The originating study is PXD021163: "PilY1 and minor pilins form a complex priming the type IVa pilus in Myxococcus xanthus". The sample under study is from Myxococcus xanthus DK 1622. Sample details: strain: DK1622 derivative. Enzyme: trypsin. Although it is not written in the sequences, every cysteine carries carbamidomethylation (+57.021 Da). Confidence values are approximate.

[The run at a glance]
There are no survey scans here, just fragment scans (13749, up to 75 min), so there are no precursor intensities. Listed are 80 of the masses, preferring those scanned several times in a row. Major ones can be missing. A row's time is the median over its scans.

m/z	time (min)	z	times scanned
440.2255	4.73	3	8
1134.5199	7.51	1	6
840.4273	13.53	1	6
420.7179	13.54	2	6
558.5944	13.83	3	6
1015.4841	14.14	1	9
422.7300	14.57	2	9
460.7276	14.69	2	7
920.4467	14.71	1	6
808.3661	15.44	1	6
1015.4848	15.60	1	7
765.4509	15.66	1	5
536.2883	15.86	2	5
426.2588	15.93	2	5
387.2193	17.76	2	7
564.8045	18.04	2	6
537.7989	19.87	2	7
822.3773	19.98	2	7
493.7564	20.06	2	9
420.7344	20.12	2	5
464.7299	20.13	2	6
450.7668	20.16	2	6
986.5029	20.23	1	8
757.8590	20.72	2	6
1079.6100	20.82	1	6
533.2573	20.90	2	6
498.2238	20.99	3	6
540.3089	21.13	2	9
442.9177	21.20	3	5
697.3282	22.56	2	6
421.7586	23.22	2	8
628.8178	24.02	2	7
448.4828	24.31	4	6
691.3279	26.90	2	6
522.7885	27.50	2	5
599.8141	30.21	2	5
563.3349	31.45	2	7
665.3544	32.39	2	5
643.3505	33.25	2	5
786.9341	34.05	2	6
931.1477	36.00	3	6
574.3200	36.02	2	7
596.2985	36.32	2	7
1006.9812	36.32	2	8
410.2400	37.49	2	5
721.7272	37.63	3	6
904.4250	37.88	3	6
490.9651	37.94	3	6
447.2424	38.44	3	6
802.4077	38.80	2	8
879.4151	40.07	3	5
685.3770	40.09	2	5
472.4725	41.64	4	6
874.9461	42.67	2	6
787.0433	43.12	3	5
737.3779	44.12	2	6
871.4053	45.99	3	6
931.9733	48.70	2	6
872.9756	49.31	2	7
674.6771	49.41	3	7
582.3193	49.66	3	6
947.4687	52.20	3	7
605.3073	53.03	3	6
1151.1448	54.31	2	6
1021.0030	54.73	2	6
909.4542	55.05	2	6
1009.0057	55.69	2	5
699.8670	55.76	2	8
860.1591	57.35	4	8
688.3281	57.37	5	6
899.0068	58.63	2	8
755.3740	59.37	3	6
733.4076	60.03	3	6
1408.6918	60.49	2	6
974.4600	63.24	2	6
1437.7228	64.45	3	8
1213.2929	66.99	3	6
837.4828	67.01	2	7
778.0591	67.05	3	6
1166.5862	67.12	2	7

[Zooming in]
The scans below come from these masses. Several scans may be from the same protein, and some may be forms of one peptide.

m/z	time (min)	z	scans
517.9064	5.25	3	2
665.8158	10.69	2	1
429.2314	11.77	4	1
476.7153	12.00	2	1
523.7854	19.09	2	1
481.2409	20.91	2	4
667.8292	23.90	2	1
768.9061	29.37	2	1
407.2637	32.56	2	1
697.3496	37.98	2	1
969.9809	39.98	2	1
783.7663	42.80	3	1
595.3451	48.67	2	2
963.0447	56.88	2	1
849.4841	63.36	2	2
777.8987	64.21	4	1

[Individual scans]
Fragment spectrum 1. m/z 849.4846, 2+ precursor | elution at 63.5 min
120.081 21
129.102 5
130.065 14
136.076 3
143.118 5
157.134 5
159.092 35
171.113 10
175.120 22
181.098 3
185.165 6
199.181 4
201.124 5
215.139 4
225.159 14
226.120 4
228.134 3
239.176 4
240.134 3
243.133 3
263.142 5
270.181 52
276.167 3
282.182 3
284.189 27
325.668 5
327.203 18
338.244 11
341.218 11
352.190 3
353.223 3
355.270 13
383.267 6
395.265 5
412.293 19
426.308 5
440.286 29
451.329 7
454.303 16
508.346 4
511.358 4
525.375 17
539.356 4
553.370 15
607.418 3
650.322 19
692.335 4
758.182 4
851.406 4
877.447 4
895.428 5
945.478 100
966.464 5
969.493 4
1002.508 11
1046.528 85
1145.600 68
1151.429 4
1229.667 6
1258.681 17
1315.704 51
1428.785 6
Candidate: VGILGLVTPGVTTWER - confident
Fragment annotation: 175.12 -> y1, 692.34 -> y5, 945.48 -> y8, 1046.53 -> y9, 1145.60 -> y10, 1258.68 -> y11, 1315.70 -> y12, 1428.79 -> y13, 270.18 -> b3, 383.27 -> b4, 440.29 -> b5, 553.37 -> b6, 129.10 -> a2, 355.27 -> a4, 412.29 -> a5, 525.38 -> a6, 143.12 -> int. GI-CO, 171.11 -> int. GI, 201.12 -> int. VT, 341.22 -> int. GILG, 159.09 -> immonium W

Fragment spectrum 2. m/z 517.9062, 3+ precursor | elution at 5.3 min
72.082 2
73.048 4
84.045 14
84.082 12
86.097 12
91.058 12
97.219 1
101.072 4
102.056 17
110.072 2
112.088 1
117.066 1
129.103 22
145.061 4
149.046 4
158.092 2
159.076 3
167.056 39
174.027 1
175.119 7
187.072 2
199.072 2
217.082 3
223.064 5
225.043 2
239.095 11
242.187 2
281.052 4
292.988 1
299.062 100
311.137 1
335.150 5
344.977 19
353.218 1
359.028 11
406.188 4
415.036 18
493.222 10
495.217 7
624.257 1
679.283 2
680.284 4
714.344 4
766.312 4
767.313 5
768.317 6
Candidate: LKEAQSESGESACR - fairly confident
Fragment annotation: 175.12 -> y1, 335.15 -> y2, 406.19 -> y3, 493.22 -> y4, 679.28 -> y6, 766.31 -> y7, 242.19 -> b2, 158.09 -> y1-NH3, 353.22 -> b3-H2O, 84.05 -> immonium E-H2O, 84.08 -> immonium K-NH3, 86.10 -> immonium L/I, 101.07 -> immonium Q, 102.06 -> immonium E, 112.09 -> immonium R-NH3

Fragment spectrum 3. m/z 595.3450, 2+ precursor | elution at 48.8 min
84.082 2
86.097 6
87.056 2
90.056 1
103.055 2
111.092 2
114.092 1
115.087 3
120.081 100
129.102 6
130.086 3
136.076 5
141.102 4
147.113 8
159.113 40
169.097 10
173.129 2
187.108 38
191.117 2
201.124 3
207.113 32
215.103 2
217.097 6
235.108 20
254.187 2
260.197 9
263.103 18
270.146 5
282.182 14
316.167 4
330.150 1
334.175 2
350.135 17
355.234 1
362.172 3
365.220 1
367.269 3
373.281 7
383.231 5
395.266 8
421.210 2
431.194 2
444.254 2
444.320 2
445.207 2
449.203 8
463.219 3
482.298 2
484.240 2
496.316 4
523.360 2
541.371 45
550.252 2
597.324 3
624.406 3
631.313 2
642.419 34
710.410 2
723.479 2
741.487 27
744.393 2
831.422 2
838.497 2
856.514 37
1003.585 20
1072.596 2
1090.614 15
Candidate: VSFDVTPALLK - confident
Fragment annotation: 147.11 -> y1, 260.20 -> y2, 373.28 -> y3, 444.32 -> y4, 541.37 -> y5, 642.42 -> y6, 741.49 -> y7, 856.51 -> y8, 1003.59 -> y9, 1090.61 -> y10, 187.11 -> b2, 334.18 -> b3, 449.20 -> b4, 129.10 -> y1-H2O, 130.09 -> y1-NH3, 624.41 -> y6-H2O, 723.48 -> y7-H2O, 838.50 -> y8-H2O, 1072.60 -> y10-H2O, 169.10 -> b2-H2O, 316.17 -> b3-H2O, 431.19 -> b4-H2O, 631.31 -> b6-H2O, 159.11 -> a2, 421.21 -> a4, 173.13 -> int. VT-CO, 201.12 -> int. VT, 207.11 -> int. SF-CO, 215.10 -> int. DV, 217.10 -> int. SF-H2O, 235.11 -> int. SF, 263.10 -> int. FD, 270.15 -> int. TPA, 282.18 -> int. PAL, 350.14 -> int. SFD, 362.17 -> int. FDV, 383.23 -> int. TPAL, 395.27 -> int. PALL, 463.22 -> int. FDVT, 84.08 -> immonium K-NH3, 86.10 -> immonium L/I, 120.08 -> immonium F

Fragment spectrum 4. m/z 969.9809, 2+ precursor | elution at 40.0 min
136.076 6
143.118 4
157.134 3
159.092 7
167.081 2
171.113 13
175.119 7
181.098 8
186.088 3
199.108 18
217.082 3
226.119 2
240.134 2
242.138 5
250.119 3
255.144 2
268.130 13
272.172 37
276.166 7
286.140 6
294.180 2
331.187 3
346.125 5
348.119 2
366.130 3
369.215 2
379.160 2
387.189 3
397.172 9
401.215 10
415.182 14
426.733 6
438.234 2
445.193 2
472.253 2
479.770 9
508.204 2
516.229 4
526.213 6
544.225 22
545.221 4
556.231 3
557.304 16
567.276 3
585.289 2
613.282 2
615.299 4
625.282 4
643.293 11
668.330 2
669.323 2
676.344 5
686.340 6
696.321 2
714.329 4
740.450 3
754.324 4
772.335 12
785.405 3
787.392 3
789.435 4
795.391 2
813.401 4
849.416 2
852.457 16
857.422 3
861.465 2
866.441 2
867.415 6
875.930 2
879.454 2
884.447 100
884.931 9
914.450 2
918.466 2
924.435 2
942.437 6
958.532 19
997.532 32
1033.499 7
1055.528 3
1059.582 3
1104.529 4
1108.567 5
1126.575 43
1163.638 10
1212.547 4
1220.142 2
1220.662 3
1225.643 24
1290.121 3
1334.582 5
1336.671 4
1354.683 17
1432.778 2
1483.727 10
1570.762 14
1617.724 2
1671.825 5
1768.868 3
Candidate: GLPTSEEVELPTEGVEPR - fairly confident
Fragment annotation: 175.12 -> y1, 272.17 -> y2, 401.22 -> y3, 557.30 -> y5, 686.34 -> y6, 787.39 -> y7, 884.45 -> y8, 997.53 -> y9, 1126.58 -> y10, 1225.64 -> y11, 1354.68 -> y12, 1483.73 -> y13, 1570.76 -> y14, 1671.83 -> y15, 1768.87 -> y16, 884.93 -> y16^2+, 171.11 -> b2, 369.22 -> b4, 585.29 -> b6, 714.33 -> b7, 813.40 -> b8, 942.44 -> b9, 1055.53 -> b10, 255.14 -> y2-NH3, 668.33 -> y6-H2O, 669.32 -> y6-NH3, 866.44 -> y8-H2O, 867.42 -> y8-NH3, 1108.57 -> y10-H2O, 1336.67 -> y12-H2O, 875.93 -> y16-H2O^2+, 438.23 -> b5-H2O, 567.28 -> b6-H2O, 696.32 -> b7-H2O, 795.39 -> b8-H2O, 924.44 -> b9-H2O, 143.12 -> a2, 785.41 -> a8, 914.45 -> a9, 181.10 -> int. PT-H2O, 199.11 -> int. PT, 217.08 -> int. SE, 268.13 -> int. PTS-H2O, 286.14 -> int. PTS, 346.13 -> int. SEE, 387.19 -> int. TEGV, 415.18 -> int. PTSE, 445.19 -> int. SEEV, 544.23 -> int. PTSEE, 613.28 -> int. PTEGVE, 643.29 -> int. PTSEEV

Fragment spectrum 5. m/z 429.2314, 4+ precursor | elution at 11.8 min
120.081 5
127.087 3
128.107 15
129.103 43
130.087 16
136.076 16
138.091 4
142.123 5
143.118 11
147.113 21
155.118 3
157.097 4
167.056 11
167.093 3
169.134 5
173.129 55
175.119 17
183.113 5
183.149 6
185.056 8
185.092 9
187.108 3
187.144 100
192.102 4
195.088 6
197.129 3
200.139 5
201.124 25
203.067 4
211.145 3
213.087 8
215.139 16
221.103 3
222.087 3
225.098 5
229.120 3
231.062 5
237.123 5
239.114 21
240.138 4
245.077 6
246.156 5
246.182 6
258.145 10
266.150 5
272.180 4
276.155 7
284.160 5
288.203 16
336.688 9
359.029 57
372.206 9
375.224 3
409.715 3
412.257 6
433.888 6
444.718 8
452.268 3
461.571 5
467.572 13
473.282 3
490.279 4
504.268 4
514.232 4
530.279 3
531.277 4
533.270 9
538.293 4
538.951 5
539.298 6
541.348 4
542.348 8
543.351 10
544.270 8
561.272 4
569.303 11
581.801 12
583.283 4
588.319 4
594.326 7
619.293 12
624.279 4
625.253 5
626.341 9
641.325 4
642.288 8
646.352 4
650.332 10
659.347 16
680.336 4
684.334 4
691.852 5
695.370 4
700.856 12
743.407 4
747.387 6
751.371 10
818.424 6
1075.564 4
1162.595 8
Candidate: VTITHSSGLAKDEVEK - confident
Fragment annotation: 147.11 -> y1, 276.16 -> y2, 375.22 -> y3, 504.27 -> y4, 619.29 -> y5, 747.39 -> y6, 818.42 -> y7, 409.72 -> y7^2+, 1075.56 -> y10, 1162.60 -> y11, 581.80 -> y11^2+, 650.33 -> y12^2+, 433.89 -> y12^3+, 700.86 -> y13^2+, 467.57 -> y13^3+, 538.95 -> y15^3+, 201.12 -> b2, 129.10 -> y1-H2O, 130.09 -> y1-NH3, 258.15 -> y2-H2O, 641.33 -> y12-H2O^2+, 691.85 -> y13-H2O^2+, 183.11 -> b2-H2O, 173.13 -> a2

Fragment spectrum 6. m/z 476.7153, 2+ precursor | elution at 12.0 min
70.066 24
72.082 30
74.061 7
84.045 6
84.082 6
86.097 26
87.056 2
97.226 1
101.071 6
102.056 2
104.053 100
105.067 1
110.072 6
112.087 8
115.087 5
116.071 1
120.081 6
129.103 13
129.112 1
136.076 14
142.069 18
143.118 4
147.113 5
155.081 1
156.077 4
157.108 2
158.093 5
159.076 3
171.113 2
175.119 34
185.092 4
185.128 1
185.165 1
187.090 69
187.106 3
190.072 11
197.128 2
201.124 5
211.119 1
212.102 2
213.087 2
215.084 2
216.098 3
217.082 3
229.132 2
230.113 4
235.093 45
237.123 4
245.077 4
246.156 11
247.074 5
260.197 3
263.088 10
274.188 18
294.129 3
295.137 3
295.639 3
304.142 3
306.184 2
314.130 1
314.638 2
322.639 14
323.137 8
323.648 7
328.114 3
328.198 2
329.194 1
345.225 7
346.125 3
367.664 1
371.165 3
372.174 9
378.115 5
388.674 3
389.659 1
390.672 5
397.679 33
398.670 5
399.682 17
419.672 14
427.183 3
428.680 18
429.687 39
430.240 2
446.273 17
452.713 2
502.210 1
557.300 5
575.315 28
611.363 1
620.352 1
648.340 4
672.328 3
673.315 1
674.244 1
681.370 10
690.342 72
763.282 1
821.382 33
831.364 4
Candidate: MMDETVAR - confident
Fragment annotation: 175.12 -> y1, 246.16 -> y2, 345.23 -> y3, 446.27 -> y4, 575.32 -> y5, 690.34 -> y6, 821.38 -> y7, 263.09 -> b2, 378.12 -> b3, 157.11 -> y1-H2O, 158.09 -> y1-NH3, 229.13 -> y2-NH3, 328.20 -> y3-NH3, 557.30 -> y5-H2O, 672.33 -> y6-H2O, 673.32 -> y6-NH3, 245.08 -> b2-H2O, 235.09 -> a2, 143.12 -> int. VA-CO, 171.11 -> int. VA, 201.12 -> int. TV, 247.07 -> int. MD, 328.11 -> int. DET-H2O, 346.13 -> int. DET, 72.08 -> immonium V, 74.06 -> immonium T, 84.05 -> immonium E-H2O, 102.06 -> immonium E, 104.05 -> immonium M, 112.09 -> immonium R-NH3

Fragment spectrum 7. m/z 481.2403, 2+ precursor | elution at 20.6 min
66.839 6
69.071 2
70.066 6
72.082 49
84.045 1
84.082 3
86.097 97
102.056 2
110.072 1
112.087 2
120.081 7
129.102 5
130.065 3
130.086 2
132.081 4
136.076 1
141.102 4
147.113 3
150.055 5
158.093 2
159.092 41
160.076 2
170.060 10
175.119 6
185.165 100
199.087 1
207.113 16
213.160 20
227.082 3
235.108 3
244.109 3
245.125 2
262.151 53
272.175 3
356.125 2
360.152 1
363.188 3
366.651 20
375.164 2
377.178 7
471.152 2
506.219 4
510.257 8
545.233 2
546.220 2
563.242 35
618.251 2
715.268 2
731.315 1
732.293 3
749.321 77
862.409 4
Candidate: VIWGEDSR - tentative; or VLWGEDSR - tentative
Fragment annotation (top candidate): 175.12 -> y1, 262.15 -> y2, 377.18 -> y3, 506.22 -> y4, 563.24 -> y5, 749.32 -> y6, 375.16 -> y6^2+, 862.41 -> y7, 213.16 -> b2, 158.09 -> y1-NH3, 245.13 -> y2-NH3, 360.15 -> y3-NH3, 545.23 -> y5-H2O, 546.22 -> y5-NH3, 731.32 -> y6-H2O, 732.29 -> y6-NH3, 366.65 -> y6-NH3^2+, 185.17 -> a2, 244.11 -> int. WG, 72.08 -> immonium V, 84.05 -> immonium E-H2O, 86.10 -> immonium L/I, 102.06 -> immonium E, 112.09 -> immonium R-NH3, 159.09 -> immonium W

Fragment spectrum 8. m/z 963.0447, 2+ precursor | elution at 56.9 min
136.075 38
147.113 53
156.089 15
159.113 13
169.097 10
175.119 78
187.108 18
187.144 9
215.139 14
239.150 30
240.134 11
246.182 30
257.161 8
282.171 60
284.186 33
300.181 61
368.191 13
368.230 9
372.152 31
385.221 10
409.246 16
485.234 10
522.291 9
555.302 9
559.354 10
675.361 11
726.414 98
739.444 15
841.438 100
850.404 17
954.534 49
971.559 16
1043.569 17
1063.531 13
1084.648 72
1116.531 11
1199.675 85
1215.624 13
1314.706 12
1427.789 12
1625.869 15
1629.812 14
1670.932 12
Candidate: VRELLDDIANQVTLAVR - confident
Fragment annotation: 175.12 -> y1, 559.35 -> y5, 971.56 -> y9, 1084.65 -> y10, 1199.68 -> y11, 1314.71 -> y12, 1427.79 -> y13, 385.22 -> b3, 726.41 -> b6, 841.44 -> b7, 954.53 -> b8, 257.16 -> y2-NH3, 239.15 -> b2-NH3, 368.19 -> b3-NH3, 675.36 -> b12-NH3^2+, 187.14 -> int. TL-CO, 215.14 -> int. TL

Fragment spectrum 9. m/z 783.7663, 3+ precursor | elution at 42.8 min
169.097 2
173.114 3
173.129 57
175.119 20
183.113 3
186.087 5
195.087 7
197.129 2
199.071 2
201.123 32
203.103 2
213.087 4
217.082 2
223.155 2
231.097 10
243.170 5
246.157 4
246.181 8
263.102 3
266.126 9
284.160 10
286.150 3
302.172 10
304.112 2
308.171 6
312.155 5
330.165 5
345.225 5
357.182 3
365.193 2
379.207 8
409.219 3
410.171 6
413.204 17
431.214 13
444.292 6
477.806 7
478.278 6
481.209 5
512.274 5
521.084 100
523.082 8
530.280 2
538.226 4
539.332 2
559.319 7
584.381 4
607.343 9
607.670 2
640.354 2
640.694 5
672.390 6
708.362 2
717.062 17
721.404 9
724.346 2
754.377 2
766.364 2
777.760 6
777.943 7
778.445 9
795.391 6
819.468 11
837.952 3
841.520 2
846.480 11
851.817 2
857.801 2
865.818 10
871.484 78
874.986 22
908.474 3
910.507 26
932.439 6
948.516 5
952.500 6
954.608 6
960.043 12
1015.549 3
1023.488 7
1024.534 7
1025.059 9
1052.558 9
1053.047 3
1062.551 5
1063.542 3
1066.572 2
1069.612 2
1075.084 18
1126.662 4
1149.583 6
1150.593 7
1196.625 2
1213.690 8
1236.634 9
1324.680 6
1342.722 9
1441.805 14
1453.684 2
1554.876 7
Candidate: SLTEVAGHIVESGDLTRPIQVK - confident
Fragment annotation: 246.18 -> y2, 584.38 -> y5, 841.52 -> y7, 954.61 -> y8, 477.81 -> y8^2+, 1126.66 -> y10, 1213.69 -> y11, 607.34 -> y11^2+, 1342.72 -> y12, 1441.81 -> y13, 721.40 -> y13^2+, 1554.88 -> y14, 777.94 -> y14^2+, 846.48 -> y15^2+, 874.99 -> y16^2+, 910.51 -> y17^2+, 960.04 -> y18^2+, 1075.08 -> y20^2+, 717.06 -> y20^3+, 201.12 -> b2, 302.17 -> b3, 431.21 -> b4, 530.28 -> b5, 795.39 -> b8, 908.47 -> b9, 1052.56 -> b20^2+, 837.95 -> y15-NH3^2+, 1015.55 -> y19-H2O^2+, 1066.57 -> y20-NH3^2+, 183.11 -> b2-H2O, 284.16 -> b3-H2O, 413.20 -> b4-H2O, 512.27 -> b5-H2O, 173.13 -> a2, 777.76 -> prec-H2O^3+, 195.09 -> int. GH, 199.07 -> int. ES-H2O, 203.10 -> int. TE-CO, 213.09 -> int. TE-H2O, 217.08 -> int. ES, 231.10 -> int. TE, 266.13 -> int. AGH, 308.17 -> int. GHI, 312.16 -> int. TEV-H2O, 330.17 -> int. TEV, 365.19 -> int. VAGH, 379.21 -> int. AGHI, 778.45 -> y14^2+ isotope

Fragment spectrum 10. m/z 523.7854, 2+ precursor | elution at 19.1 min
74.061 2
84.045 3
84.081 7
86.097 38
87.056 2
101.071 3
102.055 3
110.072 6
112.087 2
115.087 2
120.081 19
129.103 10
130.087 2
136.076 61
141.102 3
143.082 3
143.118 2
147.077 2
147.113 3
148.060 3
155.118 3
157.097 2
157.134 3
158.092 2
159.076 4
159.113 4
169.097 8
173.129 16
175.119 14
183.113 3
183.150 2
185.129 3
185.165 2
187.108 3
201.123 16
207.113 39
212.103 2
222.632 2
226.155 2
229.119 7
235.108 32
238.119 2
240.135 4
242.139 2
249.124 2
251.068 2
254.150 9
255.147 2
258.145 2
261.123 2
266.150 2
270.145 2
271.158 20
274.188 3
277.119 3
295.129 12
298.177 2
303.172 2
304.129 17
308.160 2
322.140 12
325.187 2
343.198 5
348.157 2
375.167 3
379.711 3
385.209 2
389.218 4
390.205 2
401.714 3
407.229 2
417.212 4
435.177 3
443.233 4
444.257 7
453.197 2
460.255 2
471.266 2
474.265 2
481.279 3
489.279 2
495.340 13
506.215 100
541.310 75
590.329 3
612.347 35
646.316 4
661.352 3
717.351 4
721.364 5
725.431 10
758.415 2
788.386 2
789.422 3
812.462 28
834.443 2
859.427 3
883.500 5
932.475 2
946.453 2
Candidate: YASLAPPATR - confident
Fragment annotation: 175.12 -> y1, 444.26 -> y4, 541.31 -> y5, 271.16 -> y5^2+, 612.35 -> y6, 725.43 -> y7, 812.46 -> y8, 883.50 -> y9, 235.11 -> b2, 322.14 -> b3, 158.09 -> y1-NH3, 304.13 -> b3-H2O, 417.21 -> b4-H2O, 207.11 -> a2, 141.10 -> int. AP-CO, 157.13 -> int. LA-CO, 159.08 -> int. AS, 169.10 -> int. AP, 173.13 -> int. SL-CO, 183.11 -> int. SL-H2O, 185.13 -> int. LA, 201.12 -> int. SL, 266.15 -> int. APP, 270.15 -> int. PAT, 343.20 -> int. ASLA, 74.06 -> immonium T, 86.10 -> immonium L/I, 112.09 -> immonium R-NH3, 136.08 -> immonium Y

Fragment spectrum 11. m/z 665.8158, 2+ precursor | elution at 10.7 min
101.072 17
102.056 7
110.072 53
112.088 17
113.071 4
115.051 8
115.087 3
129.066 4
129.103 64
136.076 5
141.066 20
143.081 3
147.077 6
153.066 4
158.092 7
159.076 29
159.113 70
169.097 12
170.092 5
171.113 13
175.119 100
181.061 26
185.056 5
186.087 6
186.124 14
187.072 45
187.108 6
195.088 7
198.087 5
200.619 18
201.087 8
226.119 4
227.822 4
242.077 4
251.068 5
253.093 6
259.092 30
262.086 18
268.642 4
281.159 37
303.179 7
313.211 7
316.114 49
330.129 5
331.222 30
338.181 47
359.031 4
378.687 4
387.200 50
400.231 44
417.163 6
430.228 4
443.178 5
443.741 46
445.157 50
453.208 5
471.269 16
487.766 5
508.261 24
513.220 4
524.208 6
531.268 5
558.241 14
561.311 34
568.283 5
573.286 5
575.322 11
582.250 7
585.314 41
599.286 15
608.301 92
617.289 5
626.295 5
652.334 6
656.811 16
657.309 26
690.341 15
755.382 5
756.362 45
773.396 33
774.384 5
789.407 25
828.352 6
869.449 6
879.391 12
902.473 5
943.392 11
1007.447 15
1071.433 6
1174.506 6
Candidate: DAEELPDTERR - confident
Fragment annotation: 175.12 -> y1, 331.22 -> y2, 561.31 -> y4, 773.40 -> y6, 387.20 -> y6^2+, 443.74 -> y7^2+, 508.26 -> y8^2+, 608.30 -> y10^2+, 187.07 -> b2, 316.11 -> b3, 445.16 -> b4, 558.24 -> b5, 158.09 -> y1-NH3, 313.21 -> y2-H2O, 755.38 -> y6-H2O, 756.36 -> y6-NH3, 378.69 -> y6-NH3^2+, 869.45 -> y7-NH3, 159.08 -> a2, 417.16 -> a4, 656.81 -> prec-H2O^2+, 657.31 -> prec-NH3^2+, 201.09 -> int. AE, 259.09 -> int. EE, 330.13 -> int. AEE, 443.18 -> int. PDTE, 102.06 -> immonium E, 112.09 -> immonium R-NH3

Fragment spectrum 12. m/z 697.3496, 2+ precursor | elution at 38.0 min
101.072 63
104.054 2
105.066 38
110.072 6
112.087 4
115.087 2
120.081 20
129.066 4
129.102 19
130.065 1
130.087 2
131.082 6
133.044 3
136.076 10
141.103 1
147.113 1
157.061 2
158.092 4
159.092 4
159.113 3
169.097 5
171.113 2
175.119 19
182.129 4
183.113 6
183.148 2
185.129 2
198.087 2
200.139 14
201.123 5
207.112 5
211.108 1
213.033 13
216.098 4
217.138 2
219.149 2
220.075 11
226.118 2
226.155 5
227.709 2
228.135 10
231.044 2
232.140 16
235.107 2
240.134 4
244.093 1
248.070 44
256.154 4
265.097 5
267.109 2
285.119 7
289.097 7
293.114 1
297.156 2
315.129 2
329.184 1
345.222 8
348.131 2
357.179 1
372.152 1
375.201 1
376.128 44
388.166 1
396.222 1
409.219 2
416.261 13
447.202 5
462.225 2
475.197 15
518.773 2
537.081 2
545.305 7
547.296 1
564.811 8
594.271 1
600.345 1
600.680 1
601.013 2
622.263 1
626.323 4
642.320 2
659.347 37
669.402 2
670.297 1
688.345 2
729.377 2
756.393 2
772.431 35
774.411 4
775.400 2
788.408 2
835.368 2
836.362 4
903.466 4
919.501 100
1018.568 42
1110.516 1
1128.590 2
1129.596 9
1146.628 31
Candidate: SCQVFINEALGR - confident
Fragment annotation: 175.12 -> y1, 232.14 -> y2, 345.22 -> y3, 416.26 -> y4, 545.31 -> y5, 659.35 -> y6, 772.43 -> y7, 919.50 -> y8, 1018.57 -> y9, 1146.63 -> y10, 248.07 -> b2, 376.13 -> b3, 475.20 -> b4, 622.26 -> b5, 158.09 -> y1-NH3, 642.32 -> y6-NH3, 1129.60 -> y10-NH3, 564.81 -> y10-H2O^2+, 220.08 -> a2, 348.13 -> a3, 447.20 -> a4, 594.27 -> a5, 688.35 -> prec-H2O^2+, 171.11 -> int. LG, 185.13 -> int. AL, 200.14 -> int. QV-CO, 216.10 -> int. NE-CO, 228.14 -> int. QV, 244.09 -> int. NE, 289.10 -> int. CQ, 315.13 -> int. NEA, 357.18 -> int. INE, 375.20 -> int. QVF, 388.17 -> int. CQV, 101.07 -> immonium Q, 112.09 -> immonium R-NH3, 120.08 -> immonium F, 133.04 -> immonium C(cam)

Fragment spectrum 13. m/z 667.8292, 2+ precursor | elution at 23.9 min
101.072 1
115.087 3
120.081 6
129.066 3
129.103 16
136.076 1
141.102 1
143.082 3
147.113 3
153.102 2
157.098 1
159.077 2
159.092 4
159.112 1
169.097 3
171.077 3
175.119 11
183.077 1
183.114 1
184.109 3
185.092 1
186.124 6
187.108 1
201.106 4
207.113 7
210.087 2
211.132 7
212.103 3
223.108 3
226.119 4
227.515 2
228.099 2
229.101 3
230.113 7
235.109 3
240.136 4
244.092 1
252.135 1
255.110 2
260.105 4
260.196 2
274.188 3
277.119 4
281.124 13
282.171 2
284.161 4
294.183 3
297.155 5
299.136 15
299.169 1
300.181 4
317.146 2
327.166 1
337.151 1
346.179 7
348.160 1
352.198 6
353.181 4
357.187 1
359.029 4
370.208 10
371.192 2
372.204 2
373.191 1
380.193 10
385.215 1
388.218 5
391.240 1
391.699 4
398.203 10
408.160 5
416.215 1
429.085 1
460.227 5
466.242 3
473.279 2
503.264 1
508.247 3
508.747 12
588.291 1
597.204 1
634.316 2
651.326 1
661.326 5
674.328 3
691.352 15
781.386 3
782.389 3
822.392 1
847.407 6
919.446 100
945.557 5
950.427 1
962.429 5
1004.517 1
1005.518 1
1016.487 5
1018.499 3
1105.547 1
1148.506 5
Candidate: AGTSVPMPQGAYR - confident
Fragment annotation: 175.12 -> y1, 466.24 -> y4, 691.35 -> y6, 346.18 -> y6^2+, 822.39 -> y7, 919.45 -> y8, 460.23 -> y8^2+, 1105.55 -> y10, 129.07 -> b2, 230.11 -> b3, 317.15 -> b4, 416.22 -> b5, 674.33 -> y6-NH3, 212.10 -> b3-H2O, 299.14 -> b4-H2O, 398.20 -> b5-H2O, 101.07 -> a2, 388.22 -> a5, 159.08 -> int. GT, 159.11 -> int. SV-CO, 169.10 -> int. SV-H2O, 187.11 -> int. SV, 201.11 -> int. PM-CO, 207.11 -> int. AY-CO, 226.12 -> int. PQ, 229.10 -> int. PM, 235.11 -> int. AY, 284.16 -> int. SVP, 136.08 -> immonium Y

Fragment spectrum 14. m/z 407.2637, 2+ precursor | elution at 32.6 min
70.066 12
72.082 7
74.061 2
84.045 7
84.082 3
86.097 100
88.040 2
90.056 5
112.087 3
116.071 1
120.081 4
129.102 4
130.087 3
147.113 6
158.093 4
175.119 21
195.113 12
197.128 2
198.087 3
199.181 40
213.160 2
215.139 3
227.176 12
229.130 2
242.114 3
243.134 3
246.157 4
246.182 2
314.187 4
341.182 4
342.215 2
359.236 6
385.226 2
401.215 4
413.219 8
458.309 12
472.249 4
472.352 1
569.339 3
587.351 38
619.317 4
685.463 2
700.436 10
Candidate: LLEVLAR - confident
Fragment annotation: 175.12 -> y1, 246.16 -> y2, 458.31 -> y4, 587.35 -> y5, 700.44 -> y6, 227.18 -> b2, 158.09 -> y1-NH3, 229.13 -> y2-NH3, 342.22 -> y3-NH3, 569.34 -> y5-H2O, 199.18 -> a2, 213.16 -> int. VL, 215.14 -> int. LE-CO, 243.13 -> int. LE, 72.08 -> immonium V, 84.05 -> immonium E-H2O, 86.10 -> immonium L/I, 112.09 -> immonium R-NH3

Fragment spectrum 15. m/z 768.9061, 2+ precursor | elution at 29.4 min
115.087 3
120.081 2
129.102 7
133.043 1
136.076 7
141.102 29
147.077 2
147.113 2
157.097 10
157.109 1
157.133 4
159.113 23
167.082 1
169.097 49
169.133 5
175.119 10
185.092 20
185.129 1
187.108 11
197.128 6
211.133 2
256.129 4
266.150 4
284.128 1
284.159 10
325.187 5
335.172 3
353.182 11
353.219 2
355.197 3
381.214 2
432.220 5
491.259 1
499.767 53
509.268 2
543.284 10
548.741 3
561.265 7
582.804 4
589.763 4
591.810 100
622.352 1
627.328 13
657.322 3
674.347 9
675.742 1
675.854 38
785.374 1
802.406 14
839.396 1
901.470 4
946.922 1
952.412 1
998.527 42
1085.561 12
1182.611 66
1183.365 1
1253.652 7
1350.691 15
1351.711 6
Candidate: SVPAPSPVQLEQER - confident
Fragment annotation: 175.12 -> y1, 432.22 -> y3, 561.27 -> y4, 674.35 -> y5, 802.41 -> y6, 901.47 -> y7, 998.53 -> y8, 499.77 -> y8^2+, 1085.56 -> y9, 543.28 -> y9^2+, 1182.61 -> y10, 591.81 -> y10^2+, 1253.65 -> y11, 627.33 -> y11^2+, 1350.69 -> y12, 675.85 -> y12^2+, 187.11 -> b2, 284.16 -> b3, 355.20 -> b4, 157.11 -> y1-H2O, 657.32 -> y5-NH3, 785.37 -> y6-NH3, 491.26 -> y8-NH3^2+, 582.80 -> y10-H2O^2+, 169.10 -> b2-H2O, 266.15 -> b3-H2O, 159.11 -> a2, 157.10 -> int. PS-CO, 167.08 -> int. PS-H2O, 169.13 -> int. VP-CO, 185.09 -> int. PS, 197.13 -> int. VP, 256.13 -> int. APS, 325.19 -> int. PVQ, 353.18 -> int. PAPS, 381.21 -> int. PSPV, 509.27 -> int. PSPVQ, 622.35 -> int. PSPVQL

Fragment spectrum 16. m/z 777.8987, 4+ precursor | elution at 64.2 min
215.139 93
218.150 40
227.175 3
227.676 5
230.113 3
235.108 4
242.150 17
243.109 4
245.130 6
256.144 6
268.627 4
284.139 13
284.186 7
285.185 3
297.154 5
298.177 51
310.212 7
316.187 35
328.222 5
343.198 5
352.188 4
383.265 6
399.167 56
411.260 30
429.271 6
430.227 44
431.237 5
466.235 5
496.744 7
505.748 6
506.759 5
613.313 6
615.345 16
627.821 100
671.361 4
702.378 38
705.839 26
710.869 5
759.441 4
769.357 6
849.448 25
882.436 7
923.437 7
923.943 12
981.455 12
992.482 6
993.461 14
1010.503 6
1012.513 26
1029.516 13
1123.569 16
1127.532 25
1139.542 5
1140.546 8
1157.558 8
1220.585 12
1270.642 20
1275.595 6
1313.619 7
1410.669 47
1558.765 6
Candidate: TLTLLQTSDLHTNIFPWDYFSGKPDAK - fairly confident
Fragment annotation: 218.15 -> y2, 430.23 -> y4, 615.35 -> y6, 702.38 -> y7, 849.45 -> y8, 1012.51 -> y9, 506.76 -> y9^2+, 1127.53 -> y10, 1313.62 -> y11, 1410.67 -> y12, 705.84 -> y12^2+, 215.14 -> b2, 316.19 -> b3, 429.27 -> b4, 1275.60 -> y22-NH3^2+, 298.18 -> b3-H2O, 411.26 -> b4-H2O, 710.87 -> b13-H2O^2+, 227.18 -> int. LL, 230.11 -> int. QT, 235.11 -> int. FS, 242.15 -> int. LQ, 245.13 -> int. FP, 256.14 -> int. PW-CO, 284.14 -> int. PW, 310.21 -> int. LTL-H2O, 328.22 -> int. LTL, 343.20 -> int. LQT, 399.17 -> int. PWD

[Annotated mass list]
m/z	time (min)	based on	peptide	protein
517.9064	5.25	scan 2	LKEAQSESGESACR	ppc
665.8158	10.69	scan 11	DAEELPDTERR	ppc
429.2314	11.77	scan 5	VTITHSSGLAKDEVEK	dnaK
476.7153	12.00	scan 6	MMDETVAR	Methyl-accepting chemotaxis protein (Q1CZL1)
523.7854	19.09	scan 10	YASLAPPATR	ppc
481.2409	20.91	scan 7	VIWGEDSR (I or L uncertain)	Lipoprotein (Q1CX74)
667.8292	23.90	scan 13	AGTSVPMPQGAYR	ppc
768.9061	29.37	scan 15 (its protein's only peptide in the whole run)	SVPAPSPVQLEQER	Conserved domain protein (Q1D7T5) (rests on one peptide)
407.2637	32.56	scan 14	LLEVLAR	ppc
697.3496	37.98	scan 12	SCQVFINEALGR	Conserved domain protein (Q1D1I9)
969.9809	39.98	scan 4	GLPTSEEVELPTEGVEPR	Conserved domain protein (Q1D1I9)
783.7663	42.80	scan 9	SLTEVAGHIVESGDLTRPIQVK	Methyl-accepting chemotaxis protein (Q1CZL1)
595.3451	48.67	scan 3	VSFDVTPALLK	Lipoprotein (Q1CX74)
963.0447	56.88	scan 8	VRELLDDIANQVTLAVR	Methyl-accepting chemotaxis protein (Q1CZL1)
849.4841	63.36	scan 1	VGILGLVTPGVTTWER	2',3'-cyclic-nucleotide 2'-phosphodiesterase (Q1CYX8)
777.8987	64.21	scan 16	TLTLLQTSDLHTNIFPWDYFSGKPDAK	2',3'-cyclic-nucleotide 2'-phosphodiesterase (Q1CYX8)

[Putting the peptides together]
- Scans 1 and 16: 2 peptides of 2',3'-cyclic-nucleotide 2'-phosphodiesterase (MXAN_6266, Q1CYX8). These scans cover residues 30-56 and 171-186 of its 602 residues.
- Scans 2, 10, 11, 13 and 14: 5 peptides of Phosphoenolpyruvate carboxylase (ppc, Q1D3N4). These scans cover residues 322-332, 365-377, 452-472 and 796-805 of its 889 residues.
- Scans 3 and 7: 2 peptides of Lipoprotein (MXAN_6884, Q1CX74). These scans cover residues 84-91 and 104-114 of its 178 residues.
- Scans 4 and 12: 2 peptides of Conserved domain protein (MXAN_5334, Q1D1I9). These scans cover residues 25-42 and 86-97 of its 254 residues.
- Scans 6, 8 and 9: 3 peptides of Methyl-accepting chemotaxis protein (MXAN_6027, Q1CZL1). These scans cover residues 208-229, 416-432 and 496-503 of its 531 residues.